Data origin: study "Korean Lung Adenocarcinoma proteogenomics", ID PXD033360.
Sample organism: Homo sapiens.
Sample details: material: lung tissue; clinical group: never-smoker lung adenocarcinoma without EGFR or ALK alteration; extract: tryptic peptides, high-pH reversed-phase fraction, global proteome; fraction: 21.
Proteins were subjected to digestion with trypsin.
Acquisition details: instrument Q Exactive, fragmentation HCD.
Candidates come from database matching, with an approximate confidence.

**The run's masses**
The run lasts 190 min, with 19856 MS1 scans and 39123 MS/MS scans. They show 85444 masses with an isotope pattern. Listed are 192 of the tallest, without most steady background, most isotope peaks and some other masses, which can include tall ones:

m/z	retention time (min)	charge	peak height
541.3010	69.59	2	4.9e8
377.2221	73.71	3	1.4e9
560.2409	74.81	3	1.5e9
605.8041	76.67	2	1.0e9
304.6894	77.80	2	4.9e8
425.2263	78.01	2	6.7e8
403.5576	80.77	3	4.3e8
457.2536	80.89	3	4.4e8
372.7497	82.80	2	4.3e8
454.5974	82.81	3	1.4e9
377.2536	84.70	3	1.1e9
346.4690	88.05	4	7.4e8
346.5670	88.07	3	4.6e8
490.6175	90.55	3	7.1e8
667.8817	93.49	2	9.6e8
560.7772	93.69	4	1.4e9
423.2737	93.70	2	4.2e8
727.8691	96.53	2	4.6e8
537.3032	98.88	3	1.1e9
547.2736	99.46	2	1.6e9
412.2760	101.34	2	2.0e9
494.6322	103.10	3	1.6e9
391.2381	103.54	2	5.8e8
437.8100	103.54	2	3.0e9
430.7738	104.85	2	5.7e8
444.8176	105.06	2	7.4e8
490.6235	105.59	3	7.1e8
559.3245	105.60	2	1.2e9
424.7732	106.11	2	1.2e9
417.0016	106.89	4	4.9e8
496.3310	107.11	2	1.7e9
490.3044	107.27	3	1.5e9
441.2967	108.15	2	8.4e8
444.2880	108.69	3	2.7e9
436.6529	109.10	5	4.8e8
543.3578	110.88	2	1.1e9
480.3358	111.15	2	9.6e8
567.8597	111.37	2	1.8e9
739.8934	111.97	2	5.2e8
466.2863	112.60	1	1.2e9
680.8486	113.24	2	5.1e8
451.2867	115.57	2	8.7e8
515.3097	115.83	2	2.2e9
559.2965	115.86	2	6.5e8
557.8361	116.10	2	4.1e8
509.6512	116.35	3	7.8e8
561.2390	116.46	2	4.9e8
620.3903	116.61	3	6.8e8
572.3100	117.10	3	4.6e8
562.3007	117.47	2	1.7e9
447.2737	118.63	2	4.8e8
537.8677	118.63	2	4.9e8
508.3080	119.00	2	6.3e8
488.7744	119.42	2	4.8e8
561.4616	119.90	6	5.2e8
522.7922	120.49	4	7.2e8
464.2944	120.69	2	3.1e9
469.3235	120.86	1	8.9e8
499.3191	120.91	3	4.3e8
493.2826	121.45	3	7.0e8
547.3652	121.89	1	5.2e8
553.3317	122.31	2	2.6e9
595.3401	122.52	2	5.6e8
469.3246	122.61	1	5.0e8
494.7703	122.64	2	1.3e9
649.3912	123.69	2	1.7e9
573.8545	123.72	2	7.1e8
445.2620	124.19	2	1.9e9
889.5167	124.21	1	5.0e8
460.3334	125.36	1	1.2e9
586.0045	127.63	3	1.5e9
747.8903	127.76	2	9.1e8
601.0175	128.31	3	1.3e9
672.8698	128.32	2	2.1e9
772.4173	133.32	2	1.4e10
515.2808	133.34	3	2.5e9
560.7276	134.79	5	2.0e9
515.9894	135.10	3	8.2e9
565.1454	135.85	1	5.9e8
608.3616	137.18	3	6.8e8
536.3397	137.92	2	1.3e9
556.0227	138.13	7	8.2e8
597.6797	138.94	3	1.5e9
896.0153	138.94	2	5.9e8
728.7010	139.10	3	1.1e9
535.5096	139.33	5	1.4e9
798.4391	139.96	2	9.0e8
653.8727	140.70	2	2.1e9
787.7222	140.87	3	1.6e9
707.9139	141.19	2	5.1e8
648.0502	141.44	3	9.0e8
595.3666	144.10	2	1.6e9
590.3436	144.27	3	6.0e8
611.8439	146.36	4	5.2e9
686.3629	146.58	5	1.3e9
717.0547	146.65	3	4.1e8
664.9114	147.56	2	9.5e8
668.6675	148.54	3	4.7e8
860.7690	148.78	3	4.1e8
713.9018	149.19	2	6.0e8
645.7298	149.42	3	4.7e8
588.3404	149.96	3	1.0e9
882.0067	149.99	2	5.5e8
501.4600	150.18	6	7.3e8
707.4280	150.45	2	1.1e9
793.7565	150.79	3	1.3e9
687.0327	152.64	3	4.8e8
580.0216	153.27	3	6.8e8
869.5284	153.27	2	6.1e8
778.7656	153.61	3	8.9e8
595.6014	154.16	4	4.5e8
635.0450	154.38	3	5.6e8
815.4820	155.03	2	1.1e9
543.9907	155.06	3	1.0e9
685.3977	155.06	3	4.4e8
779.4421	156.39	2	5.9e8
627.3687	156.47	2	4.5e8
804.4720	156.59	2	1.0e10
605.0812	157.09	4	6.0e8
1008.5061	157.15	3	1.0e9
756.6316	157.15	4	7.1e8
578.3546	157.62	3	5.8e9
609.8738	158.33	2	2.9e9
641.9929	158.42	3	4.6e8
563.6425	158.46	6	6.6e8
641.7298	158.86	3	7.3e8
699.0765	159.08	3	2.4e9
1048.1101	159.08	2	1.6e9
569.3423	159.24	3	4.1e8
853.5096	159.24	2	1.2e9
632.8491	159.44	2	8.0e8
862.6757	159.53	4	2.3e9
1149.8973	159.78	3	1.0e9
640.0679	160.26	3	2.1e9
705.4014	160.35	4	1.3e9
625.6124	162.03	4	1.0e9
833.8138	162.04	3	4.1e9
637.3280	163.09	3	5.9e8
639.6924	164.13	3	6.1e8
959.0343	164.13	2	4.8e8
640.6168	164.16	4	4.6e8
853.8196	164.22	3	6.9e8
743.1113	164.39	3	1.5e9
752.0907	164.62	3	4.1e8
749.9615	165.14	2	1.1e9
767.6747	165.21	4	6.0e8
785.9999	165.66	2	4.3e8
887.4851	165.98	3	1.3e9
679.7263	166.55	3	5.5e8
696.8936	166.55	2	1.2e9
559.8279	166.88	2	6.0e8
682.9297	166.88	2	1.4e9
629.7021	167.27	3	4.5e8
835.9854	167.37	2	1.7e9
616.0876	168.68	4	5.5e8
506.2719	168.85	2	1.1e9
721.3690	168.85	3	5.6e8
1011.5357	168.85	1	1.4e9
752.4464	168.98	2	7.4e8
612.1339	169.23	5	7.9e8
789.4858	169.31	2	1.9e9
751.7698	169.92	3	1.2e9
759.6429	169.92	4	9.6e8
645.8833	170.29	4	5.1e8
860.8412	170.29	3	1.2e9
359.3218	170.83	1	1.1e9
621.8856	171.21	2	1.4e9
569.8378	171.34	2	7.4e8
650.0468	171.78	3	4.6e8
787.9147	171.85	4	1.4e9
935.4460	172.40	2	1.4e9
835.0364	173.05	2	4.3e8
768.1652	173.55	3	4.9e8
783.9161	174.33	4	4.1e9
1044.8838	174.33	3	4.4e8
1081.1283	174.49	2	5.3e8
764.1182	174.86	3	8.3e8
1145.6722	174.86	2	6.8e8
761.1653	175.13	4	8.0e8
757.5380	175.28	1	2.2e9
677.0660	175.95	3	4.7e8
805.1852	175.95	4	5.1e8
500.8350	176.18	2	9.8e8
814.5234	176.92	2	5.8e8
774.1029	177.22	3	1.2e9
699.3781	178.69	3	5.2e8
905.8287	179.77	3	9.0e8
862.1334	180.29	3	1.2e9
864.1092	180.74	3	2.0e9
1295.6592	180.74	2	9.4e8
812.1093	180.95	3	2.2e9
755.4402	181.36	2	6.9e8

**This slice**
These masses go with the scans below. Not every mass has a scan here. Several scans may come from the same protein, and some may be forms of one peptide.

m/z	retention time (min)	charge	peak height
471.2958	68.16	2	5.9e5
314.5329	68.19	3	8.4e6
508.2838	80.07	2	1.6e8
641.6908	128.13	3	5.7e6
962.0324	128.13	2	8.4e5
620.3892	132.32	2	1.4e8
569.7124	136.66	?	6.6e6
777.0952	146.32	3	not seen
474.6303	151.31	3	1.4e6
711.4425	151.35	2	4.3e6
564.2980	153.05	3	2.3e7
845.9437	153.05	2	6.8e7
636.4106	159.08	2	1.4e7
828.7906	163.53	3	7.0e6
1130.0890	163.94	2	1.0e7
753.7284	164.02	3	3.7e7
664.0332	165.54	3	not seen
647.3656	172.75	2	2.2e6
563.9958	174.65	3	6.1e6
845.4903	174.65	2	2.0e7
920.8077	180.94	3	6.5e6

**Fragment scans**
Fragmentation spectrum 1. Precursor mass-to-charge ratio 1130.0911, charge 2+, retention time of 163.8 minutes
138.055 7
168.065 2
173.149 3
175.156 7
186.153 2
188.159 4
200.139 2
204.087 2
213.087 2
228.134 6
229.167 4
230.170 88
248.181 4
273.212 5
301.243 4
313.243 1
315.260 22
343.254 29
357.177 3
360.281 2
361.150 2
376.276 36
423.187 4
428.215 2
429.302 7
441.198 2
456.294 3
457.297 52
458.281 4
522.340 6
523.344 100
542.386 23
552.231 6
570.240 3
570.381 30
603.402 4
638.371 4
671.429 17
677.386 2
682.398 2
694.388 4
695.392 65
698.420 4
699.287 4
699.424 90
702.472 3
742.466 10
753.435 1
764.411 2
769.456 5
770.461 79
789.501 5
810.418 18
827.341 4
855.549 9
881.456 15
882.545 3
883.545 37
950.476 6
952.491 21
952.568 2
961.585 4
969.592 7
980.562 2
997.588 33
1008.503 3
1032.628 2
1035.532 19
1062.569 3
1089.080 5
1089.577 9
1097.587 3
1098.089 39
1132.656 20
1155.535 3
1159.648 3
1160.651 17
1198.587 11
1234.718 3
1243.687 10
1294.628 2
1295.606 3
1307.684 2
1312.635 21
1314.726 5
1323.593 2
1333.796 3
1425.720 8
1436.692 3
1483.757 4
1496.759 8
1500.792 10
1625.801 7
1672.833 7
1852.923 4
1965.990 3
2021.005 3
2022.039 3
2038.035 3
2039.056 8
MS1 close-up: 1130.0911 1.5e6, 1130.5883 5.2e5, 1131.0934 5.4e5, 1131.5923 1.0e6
Call: [+229.1629]-LNLEAINYM[+15.9949]AADGDFK[+229.1629] [99%]
Fragment matches: 200.139 = int(NL-CO), 228.134 = int(NL), 230.170 = tag ion, 315.260 = a1, 343.254 = b1, 357.177 = int(NLE), 376.276 = y1, 428.215 = int(NLEA), 429.302 = a2, 457.297 = b2, 523.344 = y2, 542.386 = a3, 570.381 = b3, 638.371 = y3, 671.429 = a4, 677.386 = y4-H2O, 682.398 = b4-NH3, 695.392 = y4, 699.424 = b4, 742.466 = a5, 753.435 = b5-NH3, 770.461 = b5, 810.418 = y5, 855.549 = a6, 881.456 = y6, 883.545 = b6, 952.491 = y7, 969.592 = a7, 980.562 = b7-NH3, 997.588 = b7, 1035.532 = y8-CH4SO, 1098.089 = precursor-CH4SO++, 1132.656 = a8, 1160.651 = b8, 1198.587 = y9-CH4SO, 1243.687 = b9-CH4SO, 1307.684 = b9, 1312.635 = y10-CH4SO, 1314.726 = b10-CH4SO, 1425.720 = y11-CH4SO, 1496.759 = y12-CH4SO, 1500.792 = b12-CH4SO, 1625.801 = y13-CH4SO, 1672.833 = b14-CH4SO, 1852.923 = y15-CH4SO

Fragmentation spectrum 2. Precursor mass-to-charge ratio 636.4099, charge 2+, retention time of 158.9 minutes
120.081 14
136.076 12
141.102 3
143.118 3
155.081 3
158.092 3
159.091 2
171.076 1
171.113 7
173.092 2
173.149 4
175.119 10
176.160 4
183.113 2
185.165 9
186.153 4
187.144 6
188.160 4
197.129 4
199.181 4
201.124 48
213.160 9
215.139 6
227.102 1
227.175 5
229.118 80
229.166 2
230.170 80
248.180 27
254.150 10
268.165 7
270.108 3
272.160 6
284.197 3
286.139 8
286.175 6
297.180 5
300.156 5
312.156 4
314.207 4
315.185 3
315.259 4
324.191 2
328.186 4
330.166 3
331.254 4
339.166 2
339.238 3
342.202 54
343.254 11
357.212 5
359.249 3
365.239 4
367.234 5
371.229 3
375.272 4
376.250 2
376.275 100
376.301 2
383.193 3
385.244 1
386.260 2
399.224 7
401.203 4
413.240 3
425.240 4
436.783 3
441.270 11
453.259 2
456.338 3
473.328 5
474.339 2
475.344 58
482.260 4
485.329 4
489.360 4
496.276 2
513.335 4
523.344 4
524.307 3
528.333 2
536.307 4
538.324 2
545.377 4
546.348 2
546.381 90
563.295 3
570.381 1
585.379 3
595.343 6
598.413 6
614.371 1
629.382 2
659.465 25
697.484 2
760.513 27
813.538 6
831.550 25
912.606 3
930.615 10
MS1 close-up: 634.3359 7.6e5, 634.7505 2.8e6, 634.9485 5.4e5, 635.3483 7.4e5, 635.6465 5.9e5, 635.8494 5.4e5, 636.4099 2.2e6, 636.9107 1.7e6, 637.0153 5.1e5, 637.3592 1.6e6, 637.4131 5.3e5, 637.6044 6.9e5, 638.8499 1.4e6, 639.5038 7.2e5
Call: DLIVATIAVK[+229.1629] [99%]
Fragment matches: 143.118 = int(VA-CO), 155.081 = int(AT-H2O), 171.113 = int(VA), 173.092 = int(AT), 185.165 = int(IV-CO), 187.144 = int(TI-CO), 197.129 = int(TI-H2O), 199.181 = int(LI-CO), 201.124 = a2, 213.160 = int(IV), 215.139 = int(TI), 227.175 = int(LI), 229.118 = b2, 230.170 = tag ion, 254.150 = int(VAT-H2O), 268.165 = int(ATI-H2O), 272.160 = int(VAT), 284.197 = int(IVA), 286.175 = int(ATI), 314.207 = a3, 324.191 = b3-H2O, 342.202 = b3, 357.212 = int(ATIA), 359.249 = y1-NH3, 376.275 = y1, 385.244 = int(IVAT), 441.270 = b4, 475.344 = y2, 546.381 = y3, 570.381 = y9-NH3++, 595.343 = b6-H2O, 659.465 = y4, 760.513 = y5, 813.538 = y6-H2O, 831.550 = y6, 912.606 = y7-H2O, 930.615 = y7

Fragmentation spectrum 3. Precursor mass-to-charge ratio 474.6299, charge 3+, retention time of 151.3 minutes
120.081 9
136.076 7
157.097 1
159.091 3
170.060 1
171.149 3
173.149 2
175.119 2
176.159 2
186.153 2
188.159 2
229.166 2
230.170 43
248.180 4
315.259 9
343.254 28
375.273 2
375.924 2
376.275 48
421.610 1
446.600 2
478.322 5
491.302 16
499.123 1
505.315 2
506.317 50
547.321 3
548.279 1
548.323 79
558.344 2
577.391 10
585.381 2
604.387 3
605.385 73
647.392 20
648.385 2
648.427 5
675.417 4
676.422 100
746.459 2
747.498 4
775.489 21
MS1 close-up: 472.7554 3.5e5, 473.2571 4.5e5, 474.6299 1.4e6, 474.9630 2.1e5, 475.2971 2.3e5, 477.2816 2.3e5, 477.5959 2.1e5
Call: [+229.1629]-LYVAVVGDK[+229.1629] [99%]
Fragment matches: 136.076 = imm. Y, 157.097 = int(VG), 230.170 = tag ion, 315.259 = a1, 343.254 = b1, 376.275 = y1, 478.322 = a2, 491.302 = y2, 506.317 = b2, 548.323 = y3, 577.391 = a3, 605.385 = b3, 647.392 = y4, 648.427 = a4, 676.422 = b4, 746.459 = y5, 747.498 = a5, 775.489 = b5

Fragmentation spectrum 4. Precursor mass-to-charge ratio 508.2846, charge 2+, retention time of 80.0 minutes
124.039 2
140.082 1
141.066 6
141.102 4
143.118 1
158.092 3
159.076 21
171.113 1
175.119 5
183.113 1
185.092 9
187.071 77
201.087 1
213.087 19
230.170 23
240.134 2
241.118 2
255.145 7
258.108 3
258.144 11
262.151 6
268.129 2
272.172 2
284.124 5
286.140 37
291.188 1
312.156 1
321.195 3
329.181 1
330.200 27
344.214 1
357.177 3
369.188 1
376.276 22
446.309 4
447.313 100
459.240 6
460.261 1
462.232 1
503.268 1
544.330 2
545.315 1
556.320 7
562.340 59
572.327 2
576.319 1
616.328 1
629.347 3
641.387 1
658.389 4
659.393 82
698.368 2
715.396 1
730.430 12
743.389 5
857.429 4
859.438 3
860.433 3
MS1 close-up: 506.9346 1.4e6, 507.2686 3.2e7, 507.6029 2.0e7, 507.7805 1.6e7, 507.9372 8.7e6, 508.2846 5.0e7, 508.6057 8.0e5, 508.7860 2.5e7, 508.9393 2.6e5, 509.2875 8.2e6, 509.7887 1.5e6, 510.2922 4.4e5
Call: GEVAPDAK[+229.1629] [99%]
Fragment matches: 143.118 = int(VA-CO), 159.076 = a2, 171.113 = int(VA), 185.092 = int(PD-CO), 187.071 = b2, 213.087 = int(PD), 230.170 = tag ion, 258.144 = a3, 268.129 = b3-H2O, 284.124 = int(APD), 286.140 = b3, 321.195 = y4-H2O++, 329.181 = a4, 330.200 = y4++, 357.177 = b4, 376.276 = y1, 447.313 = y2, 544.330 = y3-H2O, 545.315 = y3-NH3, 562.340 = y3, 641.387 = y4-H2O, 659.393 = y4, 730.430 = y5

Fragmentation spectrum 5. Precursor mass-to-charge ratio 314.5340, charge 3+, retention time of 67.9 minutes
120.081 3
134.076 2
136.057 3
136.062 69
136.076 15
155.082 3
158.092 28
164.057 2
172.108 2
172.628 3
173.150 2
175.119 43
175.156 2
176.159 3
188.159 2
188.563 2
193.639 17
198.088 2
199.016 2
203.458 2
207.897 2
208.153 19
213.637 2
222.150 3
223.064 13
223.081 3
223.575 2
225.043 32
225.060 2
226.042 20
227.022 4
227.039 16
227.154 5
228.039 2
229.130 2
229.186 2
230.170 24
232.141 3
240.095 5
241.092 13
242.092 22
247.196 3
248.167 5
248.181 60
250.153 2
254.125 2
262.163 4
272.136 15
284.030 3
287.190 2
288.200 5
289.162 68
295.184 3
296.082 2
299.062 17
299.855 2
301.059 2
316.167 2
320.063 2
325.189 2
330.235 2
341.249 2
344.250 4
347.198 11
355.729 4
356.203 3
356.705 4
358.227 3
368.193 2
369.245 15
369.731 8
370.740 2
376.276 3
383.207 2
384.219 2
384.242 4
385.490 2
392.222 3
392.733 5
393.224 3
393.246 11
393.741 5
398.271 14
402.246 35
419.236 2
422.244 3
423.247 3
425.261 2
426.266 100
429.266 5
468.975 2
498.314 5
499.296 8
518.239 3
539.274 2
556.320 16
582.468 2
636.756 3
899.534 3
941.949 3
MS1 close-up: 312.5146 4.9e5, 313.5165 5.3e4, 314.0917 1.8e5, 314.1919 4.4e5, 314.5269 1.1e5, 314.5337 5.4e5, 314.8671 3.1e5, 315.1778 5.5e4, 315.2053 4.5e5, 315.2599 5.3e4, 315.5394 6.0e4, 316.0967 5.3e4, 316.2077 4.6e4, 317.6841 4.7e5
Call: [+229.1629]-RGPLGGR [98%]
Fragment matches: 158.092 = y1-NH3, 175.119 = y1, 193.639 = b1++, 213.637 = b2-NH3++, 222.150 = b2++, 230.170 = tag ion, 232.141 = y2, 250.153 = y5++, 262.163 = b3-NH3++, 272.136 = y3-NH3, 289.162 = y3, 325.189 = int(GPLG), 355.729 = b5++, 384.242 = b6++, 402.246 = y4, 426.266 = b2-NH3, 499.296 = y5, 556.320 = y6

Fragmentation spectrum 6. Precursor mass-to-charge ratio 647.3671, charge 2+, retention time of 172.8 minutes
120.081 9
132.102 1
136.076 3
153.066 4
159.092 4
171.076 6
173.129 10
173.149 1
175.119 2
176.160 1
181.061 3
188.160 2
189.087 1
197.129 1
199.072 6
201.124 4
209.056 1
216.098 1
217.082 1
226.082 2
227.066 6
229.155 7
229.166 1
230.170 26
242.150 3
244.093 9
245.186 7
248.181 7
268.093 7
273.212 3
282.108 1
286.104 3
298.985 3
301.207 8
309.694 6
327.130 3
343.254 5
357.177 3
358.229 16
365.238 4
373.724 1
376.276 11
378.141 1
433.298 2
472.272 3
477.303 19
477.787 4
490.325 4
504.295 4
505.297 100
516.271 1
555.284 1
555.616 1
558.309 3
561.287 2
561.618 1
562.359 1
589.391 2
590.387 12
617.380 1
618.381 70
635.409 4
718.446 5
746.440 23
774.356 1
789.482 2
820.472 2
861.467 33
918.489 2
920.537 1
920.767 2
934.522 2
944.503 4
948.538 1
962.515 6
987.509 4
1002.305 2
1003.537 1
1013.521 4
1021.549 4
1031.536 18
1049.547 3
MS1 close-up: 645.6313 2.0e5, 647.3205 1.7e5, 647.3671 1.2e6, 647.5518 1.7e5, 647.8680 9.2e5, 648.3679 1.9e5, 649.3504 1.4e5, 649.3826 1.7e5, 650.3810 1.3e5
Call: [+229.1629]-AGFIQDTSLI [99%]
Fragment matches: 120.081 = imm. F, 132.102 = y1, 171.076 = int(TS-H2O), 173.129 = int(SL-CO), 189.087 = int(TS), 199.072 = int(DT-H2O), 201.124 = int(SL), 216.098 = int(QD-CO), 217.082 = int(DT), 230.170 = tag ion, 242.150 = int(IQ), 244.093 = int(QD), 245.186 = y2, 273.212 = a1, 301.207 = b1, 357.177 = int(IQD), 358.229 = b2, 477.303 = a3, 505.297 = b3, 590.387 = a4, 618.381 = b4, 718.446 = a5, 746.440 = b5, 861.467 = b6, 918.489 = y8-H2O, 934.522 = a7, 944.503 = b7-H2O, 962.515 = b7, 1021.549 = a8, 1031.536 = b8-H2O, 1049.547 = b8

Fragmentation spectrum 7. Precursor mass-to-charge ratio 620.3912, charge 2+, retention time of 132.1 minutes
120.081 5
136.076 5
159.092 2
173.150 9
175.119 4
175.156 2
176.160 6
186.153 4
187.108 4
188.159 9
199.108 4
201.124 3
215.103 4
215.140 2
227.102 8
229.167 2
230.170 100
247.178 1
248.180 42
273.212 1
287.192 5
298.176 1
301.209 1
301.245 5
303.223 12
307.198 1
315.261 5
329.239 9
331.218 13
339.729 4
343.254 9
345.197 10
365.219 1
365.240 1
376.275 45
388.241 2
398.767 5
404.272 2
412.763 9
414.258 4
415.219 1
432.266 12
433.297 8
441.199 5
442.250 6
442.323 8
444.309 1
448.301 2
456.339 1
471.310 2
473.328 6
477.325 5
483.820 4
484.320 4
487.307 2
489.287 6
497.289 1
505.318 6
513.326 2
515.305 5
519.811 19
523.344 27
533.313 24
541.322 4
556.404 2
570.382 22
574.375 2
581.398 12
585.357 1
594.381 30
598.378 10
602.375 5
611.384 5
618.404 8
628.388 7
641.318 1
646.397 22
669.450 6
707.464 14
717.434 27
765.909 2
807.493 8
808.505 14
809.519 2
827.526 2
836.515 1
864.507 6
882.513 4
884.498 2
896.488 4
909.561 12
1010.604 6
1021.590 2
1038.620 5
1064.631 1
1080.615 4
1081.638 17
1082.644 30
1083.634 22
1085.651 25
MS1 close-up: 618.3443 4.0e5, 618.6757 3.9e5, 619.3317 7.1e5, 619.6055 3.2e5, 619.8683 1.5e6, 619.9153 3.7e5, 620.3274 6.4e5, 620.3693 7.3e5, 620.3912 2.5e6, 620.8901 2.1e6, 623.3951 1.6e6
Call: [+229.1629]-TTTLAFK[+229.1629] [99%]
Fragment matches: 120.081 = imm. F, 230.170 = tag ion, 303.223 = a1, 331.218 = b1, 376.275 = y1, 404.272 = a2, 414.258 = b2-H2O, 432.266 = b2, 505.318 = a3, 515.305 = b3-H2O, 523.344 = y2, 533.313 = b3, 594.381 = y3, 611.384 = precursor-H2O++, 618.404 = a4, 628.388 = b4-H2O, 646.397 = b4, 707.464 = y4, 717.434 = b5, 808.505 = y5, 864.507 = b6, 909.561 = y6

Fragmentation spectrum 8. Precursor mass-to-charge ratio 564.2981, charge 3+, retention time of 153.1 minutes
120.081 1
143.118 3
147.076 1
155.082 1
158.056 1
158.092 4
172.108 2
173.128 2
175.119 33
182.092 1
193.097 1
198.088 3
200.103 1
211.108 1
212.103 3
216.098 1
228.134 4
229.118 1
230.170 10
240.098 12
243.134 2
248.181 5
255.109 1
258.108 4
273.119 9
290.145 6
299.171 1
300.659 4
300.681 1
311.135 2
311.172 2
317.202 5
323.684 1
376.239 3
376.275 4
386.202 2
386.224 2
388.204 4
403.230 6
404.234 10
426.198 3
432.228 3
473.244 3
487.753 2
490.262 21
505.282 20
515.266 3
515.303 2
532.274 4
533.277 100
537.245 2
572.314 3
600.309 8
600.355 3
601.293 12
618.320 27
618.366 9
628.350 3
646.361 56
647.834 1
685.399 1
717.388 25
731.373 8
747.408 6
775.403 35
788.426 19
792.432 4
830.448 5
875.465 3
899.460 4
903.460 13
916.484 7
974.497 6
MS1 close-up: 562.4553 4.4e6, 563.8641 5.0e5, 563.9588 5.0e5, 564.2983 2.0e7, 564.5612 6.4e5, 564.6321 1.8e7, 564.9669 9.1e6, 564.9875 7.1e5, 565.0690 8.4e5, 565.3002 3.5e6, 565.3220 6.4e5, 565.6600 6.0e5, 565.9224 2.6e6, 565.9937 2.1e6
Call: [+229.1629]-SSEIEQAVQSLDR [99%]
Fragment matches: 158.092 = y1-NH3, 172.108 = int(QA-CO), 175.119 = y1, 198.088 = int(QS-H2O), 200.103 = int(QA), 216.098 = int(QS), 228.134 = int(VQ), 229.118 = int(LD), 230.170 = tag ion, 240.098 = int(EQ-H2O), 243.134 = int(EI), 258.108 = int(EQ), 273.119 = y2-NH3, 290.145 = y2, 299.171 = int(QAV), 300.659 = y5-H2O++, 317.202 = b1, 376.239 = a2, 386.202 = y3-NH3, 386.224 = b2-H2O, 403.230 = y3, 404.234 = b2, 490.262 = y4, 505.282 = a3, 515.266 = b3-H2O, 533.277 = b3, 600.309 = y5-H2O, 601.293 = y5-NH3, 618.320 = y5, 618.366 = a4, 628.350 = b4-H2O, 646.361 = b4, 717.388 = y6, 747.408 = a5, 775.403 = b5, 788.426 = y7, 875.465 = a6, 899.460 = y8-NH3, 903.460 = b6, 916.484 = y8, 974.497 = b7

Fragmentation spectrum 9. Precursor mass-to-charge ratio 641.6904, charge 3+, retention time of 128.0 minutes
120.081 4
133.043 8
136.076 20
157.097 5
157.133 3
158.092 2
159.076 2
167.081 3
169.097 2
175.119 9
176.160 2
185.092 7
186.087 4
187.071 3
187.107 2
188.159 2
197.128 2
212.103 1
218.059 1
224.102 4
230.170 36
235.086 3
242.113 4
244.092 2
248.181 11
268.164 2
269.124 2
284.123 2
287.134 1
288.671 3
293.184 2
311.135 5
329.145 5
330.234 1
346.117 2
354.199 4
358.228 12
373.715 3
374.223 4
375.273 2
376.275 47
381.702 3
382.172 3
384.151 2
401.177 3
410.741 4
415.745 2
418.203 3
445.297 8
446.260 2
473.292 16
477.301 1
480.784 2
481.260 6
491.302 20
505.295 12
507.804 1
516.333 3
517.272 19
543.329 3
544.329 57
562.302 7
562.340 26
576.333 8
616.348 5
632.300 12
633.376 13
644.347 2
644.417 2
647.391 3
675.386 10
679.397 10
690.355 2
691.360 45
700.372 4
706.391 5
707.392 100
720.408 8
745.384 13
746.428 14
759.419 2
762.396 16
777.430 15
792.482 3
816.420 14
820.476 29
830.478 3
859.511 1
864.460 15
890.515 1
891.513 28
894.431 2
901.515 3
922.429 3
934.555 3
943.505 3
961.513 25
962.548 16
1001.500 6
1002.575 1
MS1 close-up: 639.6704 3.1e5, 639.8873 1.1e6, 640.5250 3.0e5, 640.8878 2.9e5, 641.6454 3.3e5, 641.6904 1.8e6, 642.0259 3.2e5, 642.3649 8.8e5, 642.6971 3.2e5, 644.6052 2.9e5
Call: [+229.1629]-SGVAYIAAPSGSAADK[+229.1629] [99%]
Fragment matches: 136.076 = imm. Y, 157.097 = int(GV), 159.076 = int(SA), 167.081 = int(PS-H2O), 169.097 = int(AP), 185.092 = int(PS), 187.071 = int(AD), 224.102 = int(PSG-H2O), 230.170 = tag ion, 242.113 = int(PSG), 287.134 = int(GSAA), 329.145 = int(PSGS), 374.223 = b2, 376.275 = y1, 445.297 = a3, 473.292 = b3, 481.260 = y8++, 491.302 = y2, 516.333 = a4, 544.329 = b4, 562.340 = y3, 616.348 = y4-NH3, 633.376 = y4, 679.397 = a5, 707.392 = b5, 720.408 = y5, 759.419 = y6-H2O, 777.430 = y6, 792.482 = a6, 820.476 = b6, 864.460 = y7, 891.513 = b7, 934.555 = a8, 943.505 = y8-H2O, 961.513 = y8, 962.548 = b8
Likely interfering peptide: [+229.1629]-QFADAC[+57.0215]GQALDVNER, 3+, precursor 641.65. Ions: 175.119 = y1, 418.203 = y3, 505.295 = b2, 517.272 = y4, 576.333 = b3, 632.300 = y5, 691.360 = b4, 745.384 = y6, 762.396 = b5, 816.420 = y7, 922.429 = b6, 1001.500 = y9

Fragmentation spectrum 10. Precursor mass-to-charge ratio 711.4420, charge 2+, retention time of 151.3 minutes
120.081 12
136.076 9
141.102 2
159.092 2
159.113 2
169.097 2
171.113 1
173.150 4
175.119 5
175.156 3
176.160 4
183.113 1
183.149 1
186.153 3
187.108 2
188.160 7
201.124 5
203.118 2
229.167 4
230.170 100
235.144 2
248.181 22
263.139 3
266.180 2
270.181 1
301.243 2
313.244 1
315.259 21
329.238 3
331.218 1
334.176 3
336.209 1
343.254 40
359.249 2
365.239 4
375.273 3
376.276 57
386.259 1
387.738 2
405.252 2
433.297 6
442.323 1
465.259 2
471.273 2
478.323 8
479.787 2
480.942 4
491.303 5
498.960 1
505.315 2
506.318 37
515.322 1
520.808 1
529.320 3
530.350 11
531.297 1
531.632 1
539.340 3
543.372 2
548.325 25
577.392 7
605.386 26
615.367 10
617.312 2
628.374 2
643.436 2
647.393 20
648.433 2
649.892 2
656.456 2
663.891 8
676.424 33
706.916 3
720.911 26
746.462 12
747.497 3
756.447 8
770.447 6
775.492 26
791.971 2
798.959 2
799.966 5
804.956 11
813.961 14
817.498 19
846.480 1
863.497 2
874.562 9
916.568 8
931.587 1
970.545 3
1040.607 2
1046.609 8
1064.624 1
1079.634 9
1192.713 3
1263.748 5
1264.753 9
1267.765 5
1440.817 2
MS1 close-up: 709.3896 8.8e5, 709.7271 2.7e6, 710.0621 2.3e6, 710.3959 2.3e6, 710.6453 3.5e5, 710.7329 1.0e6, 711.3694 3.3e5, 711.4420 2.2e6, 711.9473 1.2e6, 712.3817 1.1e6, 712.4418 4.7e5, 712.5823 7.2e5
The same neutral mass as scan 3, at another charge and at about the same time. Recurring here: scan 3's b3, b4, b5, y1, y2, y3, y4 and y5.
Call: [+229.1629]-LYVAVVGDK[+229.1629] [99%]
Fragment matches: 136.076 = imm. Y, 171.113 = int(VA), 230.170 = tag ion, 235.144 = int(YV-CO), 263.139 = int(YV), 270.181 = int(VAV), 315.259 = a1, 334.176 = int(YVA), 343.254 = b1, 359.249 = y1-NH3, 376.276 = y1, 478.323 = a2, 491.303 = y2, 506.318 = b2, 531.297 = y3-NH3, 548.325 = y3, 577.392 = a3, 605.386 = b3, 647.393 = y4, 648.433 = a4, 676.424 = b4, 746.462 = y5, 747.497 = a5, 775.492 = b5, 817.498 = y6, 874.562 = b6, 916.568 = y7, 931.587 = b7, 1046.609 = b8, 1079.634 = y8

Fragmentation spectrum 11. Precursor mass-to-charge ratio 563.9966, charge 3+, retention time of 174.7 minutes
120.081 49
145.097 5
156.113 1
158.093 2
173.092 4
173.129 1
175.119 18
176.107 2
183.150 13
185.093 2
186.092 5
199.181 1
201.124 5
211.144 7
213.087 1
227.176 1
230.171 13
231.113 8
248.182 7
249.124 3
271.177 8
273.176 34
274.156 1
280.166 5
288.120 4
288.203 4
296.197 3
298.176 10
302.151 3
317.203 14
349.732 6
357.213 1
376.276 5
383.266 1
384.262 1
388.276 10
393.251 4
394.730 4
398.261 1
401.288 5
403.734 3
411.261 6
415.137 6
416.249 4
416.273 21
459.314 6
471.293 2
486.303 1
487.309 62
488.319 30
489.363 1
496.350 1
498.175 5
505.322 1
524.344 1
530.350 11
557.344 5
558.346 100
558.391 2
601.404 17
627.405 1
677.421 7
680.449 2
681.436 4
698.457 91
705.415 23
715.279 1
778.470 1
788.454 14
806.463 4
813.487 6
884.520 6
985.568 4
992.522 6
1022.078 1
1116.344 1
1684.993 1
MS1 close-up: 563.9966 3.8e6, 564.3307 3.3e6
Call: [+229.1629]-SVAAFTADPLSLLR [99%]
Fragment matches: 120.081 = imm. F, 145.097 = int(TA-CO), 158.093 = y1-NH3, 173.092 = int(TA), 173.129 = int(LS-CO), 175.119 = y1, 183.150 = int(PL-CO), 185.093 = int(DP-CO), 199.181 = int(LL-CO), 201.124 = int(LS), 211.144 = int(PL), 213.087 = int(DP), 227.176 = int(LL), 230.171 = tag ion, 231.113 = int(FT-H2O), 249.124 = int(FT), 271.177 = y2-NH3, 280.166 = int(PLS-H2O), 288.120 = int(TAD), 288.203 = y2, 298.176 = int(PLS), 317.203 = b1, 349.732 = y6++, 384.262 = y3-NH3, 388.276 = a2, 398.261 = b2-H2O, 401.288 = y3, 411.261 = int(PLSL), 416.273 = b2, 459.314 = a3, 471.293 = y4-NH3, 487.309 = b3, 488.319 = y4, 524.344 = int(PLSLL), 530.350 = a4, 558.346 = b4, 601.404 = y5, 677.421 = a5, 680.449 = y6-H2O, 681.436 = y6-NH3, 698.457 = y6, 705.415 = b5, 778.470 = a6, 788.454 = b6-H2O, 806.463 = b6, 813.487 = y7, 884.520 = y8, 985.568 = y9, 992.522 = b8

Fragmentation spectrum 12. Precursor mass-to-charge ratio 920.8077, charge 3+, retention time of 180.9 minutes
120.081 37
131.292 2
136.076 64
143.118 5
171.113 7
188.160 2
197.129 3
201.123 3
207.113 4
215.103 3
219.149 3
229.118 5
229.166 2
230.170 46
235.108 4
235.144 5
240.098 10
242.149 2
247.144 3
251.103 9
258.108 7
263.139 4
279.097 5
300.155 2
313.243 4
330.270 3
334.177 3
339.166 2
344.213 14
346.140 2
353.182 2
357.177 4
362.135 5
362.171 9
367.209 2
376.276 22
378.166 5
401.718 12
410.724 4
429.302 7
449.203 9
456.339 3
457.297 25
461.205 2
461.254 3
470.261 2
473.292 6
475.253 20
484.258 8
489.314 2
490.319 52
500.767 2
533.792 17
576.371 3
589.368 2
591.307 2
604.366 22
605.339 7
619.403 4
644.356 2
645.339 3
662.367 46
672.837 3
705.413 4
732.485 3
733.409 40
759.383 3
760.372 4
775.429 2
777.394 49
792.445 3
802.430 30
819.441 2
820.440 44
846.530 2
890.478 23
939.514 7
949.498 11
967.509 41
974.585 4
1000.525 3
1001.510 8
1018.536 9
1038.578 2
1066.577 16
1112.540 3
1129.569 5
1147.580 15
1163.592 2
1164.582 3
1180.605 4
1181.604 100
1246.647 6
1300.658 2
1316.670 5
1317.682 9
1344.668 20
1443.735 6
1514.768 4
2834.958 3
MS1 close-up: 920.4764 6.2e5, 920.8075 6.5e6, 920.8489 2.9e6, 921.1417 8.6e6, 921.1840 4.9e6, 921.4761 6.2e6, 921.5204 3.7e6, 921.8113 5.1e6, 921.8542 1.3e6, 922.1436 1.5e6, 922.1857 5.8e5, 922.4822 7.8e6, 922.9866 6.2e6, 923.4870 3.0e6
Call: [+229.1629]-NIFESFVDYVAVEQLDGDNK[+229.1629] [99%]
Fragment matches: 120.081 = imm. F, 136.076 = imm. Y, 143.118 = int(VA-CO), 171.113 = int(VA), 201.123 = int(VE-CO), 207.113 = int(SF-CO), 215.103 = int(VD), 219.149 = int(FV-CO), 229.118 = int(VE), 230.170 = tag ion, 235.108 = int(SF), 235.144 = int(YV-CO), 240.098 = int(EQ-H2O), 242.149 = int(QL), 247.144 = int(FV), 251.103 = int(DY-CO), 258.108 = int(EQ), 263.139 = int(YV), 279.097 = int(DY), 300.155 = int(AVE), 334.177 = int(SFV), 339.166 = int(VEQ-H2O), 344.213 = b1, 357.177 = int(VEQ), 362.171 = int(FVD), 376.276 = y1, 378.166 = int(VDY), 429.302 = a2, 449.203 = int(SFVD), 457.297 = b2, 470.261 = int(VEQL), 473.292 = y2-NH3, 490.319 = y2, 500.767 = y7-H2O++, 576.371 = a3, 604.366 = b3, 644.356 = y4-H2O, 645.339 = y4-NH3, 662.367 = y4, 705.413 = a4, 733.409 = b4, 759.383 = y5-H2O, 760.372 = y5-NH3, 777.394 = y5, 792.445 = a5, 802.430 = b5-H2O, 820.440 = b5, 890.478 = y6, 939.514 = a6, 949.498 = b6-H2O, 967.509 = b6, 1000.525 = y7-H2O, 1001.510 = y7-NH3, 1018.536 = y7, 1038.578 = a7, 1066.577 = b7, 1129.569 = y8-H2O, 1147.580 = y8, 1163.592 = b8-H2O, 1164.582 = b8-NH3, 1181.604 = b8, 1246.647 = y9, 1300.658 = y10-NH3, 1316.670 = a9, 1317.682 = y10, 1344.668 = b9, 1443.735 = b10, 1514.768 = b11

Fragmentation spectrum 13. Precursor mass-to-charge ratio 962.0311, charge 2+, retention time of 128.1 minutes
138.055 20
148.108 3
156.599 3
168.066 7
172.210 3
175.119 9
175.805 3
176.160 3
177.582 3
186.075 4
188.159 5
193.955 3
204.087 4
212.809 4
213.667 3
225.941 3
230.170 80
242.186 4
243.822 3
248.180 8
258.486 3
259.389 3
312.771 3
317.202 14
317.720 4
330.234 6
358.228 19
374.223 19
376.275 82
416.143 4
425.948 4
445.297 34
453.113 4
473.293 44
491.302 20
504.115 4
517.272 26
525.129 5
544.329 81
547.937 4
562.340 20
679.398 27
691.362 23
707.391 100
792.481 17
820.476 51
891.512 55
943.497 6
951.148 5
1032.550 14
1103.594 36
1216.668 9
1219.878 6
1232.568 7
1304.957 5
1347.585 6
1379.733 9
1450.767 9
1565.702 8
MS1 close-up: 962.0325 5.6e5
The same neutral mass as scan 9, at another charge and at about the same time. Shared peaks include scan 9's b3, b4, b5, b6, b7, y1, y2 and y3.
Call: [+229.1629]-SGVAYIAAPSGSAADK[+229.1629] [99%]
Fragment matches: 230.170 = tag ion, 317.202 = b1, 374.223 = b2, 376.275 = y1, 445.297 = a3, 473.293 = b3, 491.302 = y2, 544.329 = b4, 562.340 = y3, 679.398 = a5, 707.391 = b5, 792.481 = a6, 820.476 = b6, 891.512 = b7, 943.497 = y8-H2O, 1032.550 = y9, 1103.594 = y10, 1216.668 = y11, 1379.733 = y12, 1450.767 = y13

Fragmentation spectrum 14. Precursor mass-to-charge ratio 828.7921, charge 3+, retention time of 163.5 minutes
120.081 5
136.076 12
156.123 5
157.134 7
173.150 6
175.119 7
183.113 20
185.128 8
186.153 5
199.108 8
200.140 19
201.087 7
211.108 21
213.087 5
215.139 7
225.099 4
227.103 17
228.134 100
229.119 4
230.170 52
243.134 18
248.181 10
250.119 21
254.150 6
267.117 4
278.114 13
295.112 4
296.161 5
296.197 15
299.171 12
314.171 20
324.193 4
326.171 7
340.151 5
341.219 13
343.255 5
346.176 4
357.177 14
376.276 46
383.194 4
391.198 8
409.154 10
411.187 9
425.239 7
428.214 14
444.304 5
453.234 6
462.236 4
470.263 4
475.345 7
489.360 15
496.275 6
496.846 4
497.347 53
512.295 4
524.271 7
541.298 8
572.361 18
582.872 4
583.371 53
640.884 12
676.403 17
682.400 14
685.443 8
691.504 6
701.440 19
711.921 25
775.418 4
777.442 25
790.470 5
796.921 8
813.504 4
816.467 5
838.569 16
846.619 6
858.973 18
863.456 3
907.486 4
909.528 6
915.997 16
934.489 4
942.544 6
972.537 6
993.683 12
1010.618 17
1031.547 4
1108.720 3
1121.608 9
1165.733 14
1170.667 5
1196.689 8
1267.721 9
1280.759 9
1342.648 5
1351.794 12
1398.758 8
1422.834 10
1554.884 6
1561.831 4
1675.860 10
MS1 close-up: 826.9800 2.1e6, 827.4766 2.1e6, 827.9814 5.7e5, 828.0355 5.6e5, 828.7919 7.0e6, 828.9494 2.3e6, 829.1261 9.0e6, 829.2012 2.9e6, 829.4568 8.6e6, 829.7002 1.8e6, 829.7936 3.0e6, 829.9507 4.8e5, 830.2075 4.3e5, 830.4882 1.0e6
Call: LNLEAINYMAADGDFK[+229.1629]IK[+229.1629] [99%]
Fragment matches: 120.081 = imm. F, 136.076 = imm. Y, 157.134 = int(AI-CO), 185.128 = int(AI), 200.140 = a2, 201.087 = int(EA), 211.108 = b2-NH3, 215.139 = int(LE-CO), 228.134 = b2, 230.170 = tag ion, 243.134 = int(LE), 250.119 = int(NY-CO), 267.117 = int(YM-CO), 278.114 = int(NY), 295.112 = int(YM), 296.161 = int(LEA-H2O), 299.171 = int(AIN), 314.171 = int(LEA), 324.193 = b3-NH3, 341.219 = b3, 357.177 = int(NLE), 376.276 = y1, 391.198 = int(INY), 409.154 = int(NYM), 428.214 = int(NLEA), 453.234 = b4-NH3, 462.236 = int(AINY), 470.263 = b4, 489.360 = y2, 497.347 = y4++, 524.271 = b5-NH3, 541.298 = b5, 583.371 = y6++, 640.884 = y7++, 676.403 = y8++, 711.921 = y9++, 777.442 = y10++, 846.619 = y3, 858.973 = y11++, 907.486 = y12-NH3++, 915.997 = y12++, 972.537 = y13++, 993.683 = y4, 1108.720 = y5, 1165.733 = y6, 1280.759 = y7, 1351.794 = y8, 1422.834 = y9

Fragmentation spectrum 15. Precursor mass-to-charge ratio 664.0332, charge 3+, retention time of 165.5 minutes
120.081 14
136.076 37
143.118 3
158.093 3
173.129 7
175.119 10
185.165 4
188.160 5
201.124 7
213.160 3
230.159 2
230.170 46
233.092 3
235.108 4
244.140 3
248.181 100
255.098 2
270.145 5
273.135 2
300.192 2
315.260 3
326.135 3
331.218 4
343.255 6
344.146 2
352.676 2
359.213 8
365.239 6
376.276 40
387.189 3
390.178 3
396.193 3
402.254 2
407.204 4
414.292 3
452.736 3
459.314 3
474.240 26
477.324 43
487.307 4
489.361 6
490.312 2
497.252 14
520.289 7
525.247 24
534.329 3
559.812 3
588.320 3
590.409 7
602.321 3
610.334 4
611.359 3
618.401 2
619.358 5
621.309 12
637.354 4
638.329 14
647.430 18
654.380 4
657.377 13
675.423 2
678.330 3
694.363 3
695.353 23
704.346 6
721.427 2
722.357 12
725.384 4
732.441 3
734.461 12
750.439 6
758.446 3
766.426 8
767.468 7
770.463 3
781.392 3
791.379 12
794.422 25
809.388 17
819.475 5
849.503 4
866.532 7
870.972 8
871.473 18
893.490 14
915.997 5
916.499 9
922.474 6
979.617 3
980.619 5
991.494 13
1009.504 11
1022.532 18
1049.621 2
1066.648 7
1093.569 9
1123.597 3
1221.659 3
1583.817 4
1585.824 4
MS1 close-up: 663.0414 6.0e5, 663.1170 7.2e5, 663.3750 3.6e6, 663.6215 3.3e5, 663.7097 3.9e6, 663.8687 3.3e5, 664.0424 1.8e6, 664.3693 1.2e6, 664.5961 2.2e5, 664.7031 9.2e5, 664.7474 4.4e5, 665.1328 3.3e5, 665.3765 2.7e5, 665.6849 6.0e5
Call: not identified

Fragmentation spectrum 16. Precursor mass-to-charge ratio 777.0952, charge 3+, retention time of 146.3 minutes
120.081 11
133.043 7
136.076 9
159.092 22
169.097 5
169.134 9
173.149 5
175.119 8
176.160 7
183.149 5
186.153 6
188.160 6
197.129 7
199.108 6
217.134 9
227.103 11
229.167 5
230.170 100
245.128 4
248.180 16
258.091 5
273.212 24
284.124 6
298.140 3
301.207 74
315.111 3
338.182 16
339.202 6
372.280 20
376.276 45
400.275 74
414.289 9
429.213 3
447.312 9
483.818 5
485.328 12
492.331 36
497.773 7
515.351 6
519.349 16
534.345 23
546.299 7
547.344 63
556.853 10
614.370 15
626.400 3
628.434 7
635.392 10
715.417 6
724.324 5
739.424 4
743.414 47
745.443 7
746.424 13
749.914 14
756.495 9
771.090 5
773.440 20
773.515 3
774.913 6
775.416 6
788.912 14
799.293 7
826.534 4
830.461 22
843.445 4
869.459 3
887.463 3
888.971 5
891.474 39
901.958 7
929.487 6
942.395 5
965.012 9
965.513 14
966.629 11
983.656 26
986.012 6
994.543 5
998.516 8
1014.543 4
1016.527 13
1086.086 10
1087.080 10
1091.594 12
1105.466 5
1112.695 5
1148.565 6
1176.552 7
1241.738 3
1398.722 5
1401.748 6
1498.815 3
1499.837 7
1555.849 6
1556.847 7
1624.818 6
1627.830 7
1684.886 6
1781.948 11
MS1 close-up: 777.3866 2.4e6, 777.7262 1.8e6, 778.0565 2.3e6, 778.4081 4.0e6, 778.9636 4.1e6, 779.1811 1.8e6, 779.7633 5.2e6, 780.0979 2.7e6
Call: [+229.1629]-AVFPEGPC[+57.0215]EEPLQLRK[+229.1629] via the M+1 peak [99%]
Fragment matches: 120.081 = imm. F, 133.043 = imm. C(cam), 199.108 = int(PE-CO), 217.134 = int(FP-CO), 227.103 = int(PE), 230.170 = tag ion, 245.128 = int(FP), 258.091 = int(PC[+57.0215]), 273.212 = a1, 284.124 = int(PEG), 301.207 = b1, 315.111 = int(GPC[+57.0215]), 339.202 = int(PLQ), 372.280 = a2, 376.276 = y1, 400.275 = b2, 483.818 = y6-NH3++, 492.331 = y6++, 515.351 = y2-NH3, 519.349 = a3, 547.344 = b3, 556.853 = y7++, 628.434 = y3-NH3, 745.443 = a5, 749.914 = y10++, 756.495 = y4-NH3, 771.090 = precursor-NH3+++, 773.440 = b5, 773.515 = y4, 830.461 = b6, 891.474 = y13++, 965.012 = y14++, 965.513 = y14++ isotope, 966.629 = y6-NH3, 983.656 = y6, 1014.543 = y15++, 1112.695 = y7, 1241.738 = y8, 1498.815 = y10, 1555.849 = y11, 1556.847 = y11 isotope, 1684.886 = y12, 1781.948 = y13

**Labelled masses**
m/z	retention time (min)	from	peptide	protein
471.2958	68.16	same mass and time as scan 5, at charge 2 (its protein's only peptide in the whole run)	[+229.1629]-RGPLGGR	HDGFL2 (rests on one peptide)
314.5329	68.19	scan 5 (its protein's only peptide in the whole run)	[+229.1629]-RGPLGGR	HDGFL2 (rests on one peptide)
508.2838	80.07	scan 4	GEVAPDAK[+229.1629]	LGALS1
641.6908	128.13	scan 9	[+229.1629]-SGVAYIAAPSGSAADK[+229.1629]	ATIC
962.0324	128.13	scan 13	[+229.1629]-SGVAYIAAPSGSAADK[+229.1629]	ATIC
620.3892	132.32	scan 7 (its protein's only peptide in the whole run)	[+229.1629]-TTTLAFK[+229.1629]	PSMB8 (or a close relative) (rests on one peptide)
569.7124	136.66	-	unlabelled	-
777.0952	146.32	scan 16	[+229.1629]-AVFPEGPC[+57.0215]EEPLQLRK[+229.1629] via the M+1 peak	ARAP1
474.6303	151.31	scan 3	[+229.1629]-LYVAVVGDK[+229.1629]	ARAP1
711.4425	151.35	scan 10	[+229.1629]-LYVAVVGDK[+229.1629]	ARAP1
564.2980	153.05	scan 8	[+229.1629]-SSEIEQAVQSLDR	ARPC5L
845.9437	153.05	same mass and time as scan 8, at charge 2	[+229.1629]-SSEIEQAVQSLDR	ARPC5L
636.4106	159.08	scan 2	DLIVATIAVK[+229.1629]	ATIC
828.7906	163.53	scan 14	LNLEAINYMAADGDFK[+229.1629]IK[+229.1629]	LGALS1
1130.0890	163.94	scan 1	[+229.1629]-LNLEAINYM[+15.9949]AADGDFK[+229.1629]	LGALS1
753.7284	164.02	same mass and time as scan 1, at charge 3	[+229.1629]-LNLEAINYM[+15.9949]AADGDFK[+229.1629]	LGALS1
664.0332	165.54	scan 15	unlabelled	-
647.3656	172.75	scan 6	[+229.1629]-AGFIQDTSLI	USP7
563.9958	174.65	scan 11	[+229.1629]-SVAAFTADPLSLLR	ARAP1
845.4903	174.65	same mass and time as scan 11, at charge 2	[+229.1629]-SVAAFTADPLSLLR	ARAP1
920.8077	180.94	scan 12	[+229.1629]-NIFESFVDYVAVEQLDGDNK[+229.1629]	USP7

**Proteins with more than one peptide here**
- Scans 1, 4 and 14: 3 peptides of Galectin-1 (LGALS1, P09382). These scans cover residues 22-29 and 113-130 of its 135 residues.
- Scans 2, 9 and 13: 2 peptides of Bifunctional purine biosynthesis protein ATIC (ATIC, P31939). These scans cover residues 417-426 and 554-569 of its 592 residues.
- Scans 3, 10, 11 and 16: 3 peptides of Arf-GAP with Rho-GAP domain, ANK repeat and PH domain-containing protein 1 (ARAP1, Q96P48). These scans cover residues 456-464, 893-908 and 1435-1448 of its 1450 residues.
- Scans 6 and 12: 2 peptides of Ubiquitin carboxyl-terminal hydrolase 7 (USP7, Q93009). These scans cover residues 359-378 and 724-733 of its 1102 residues.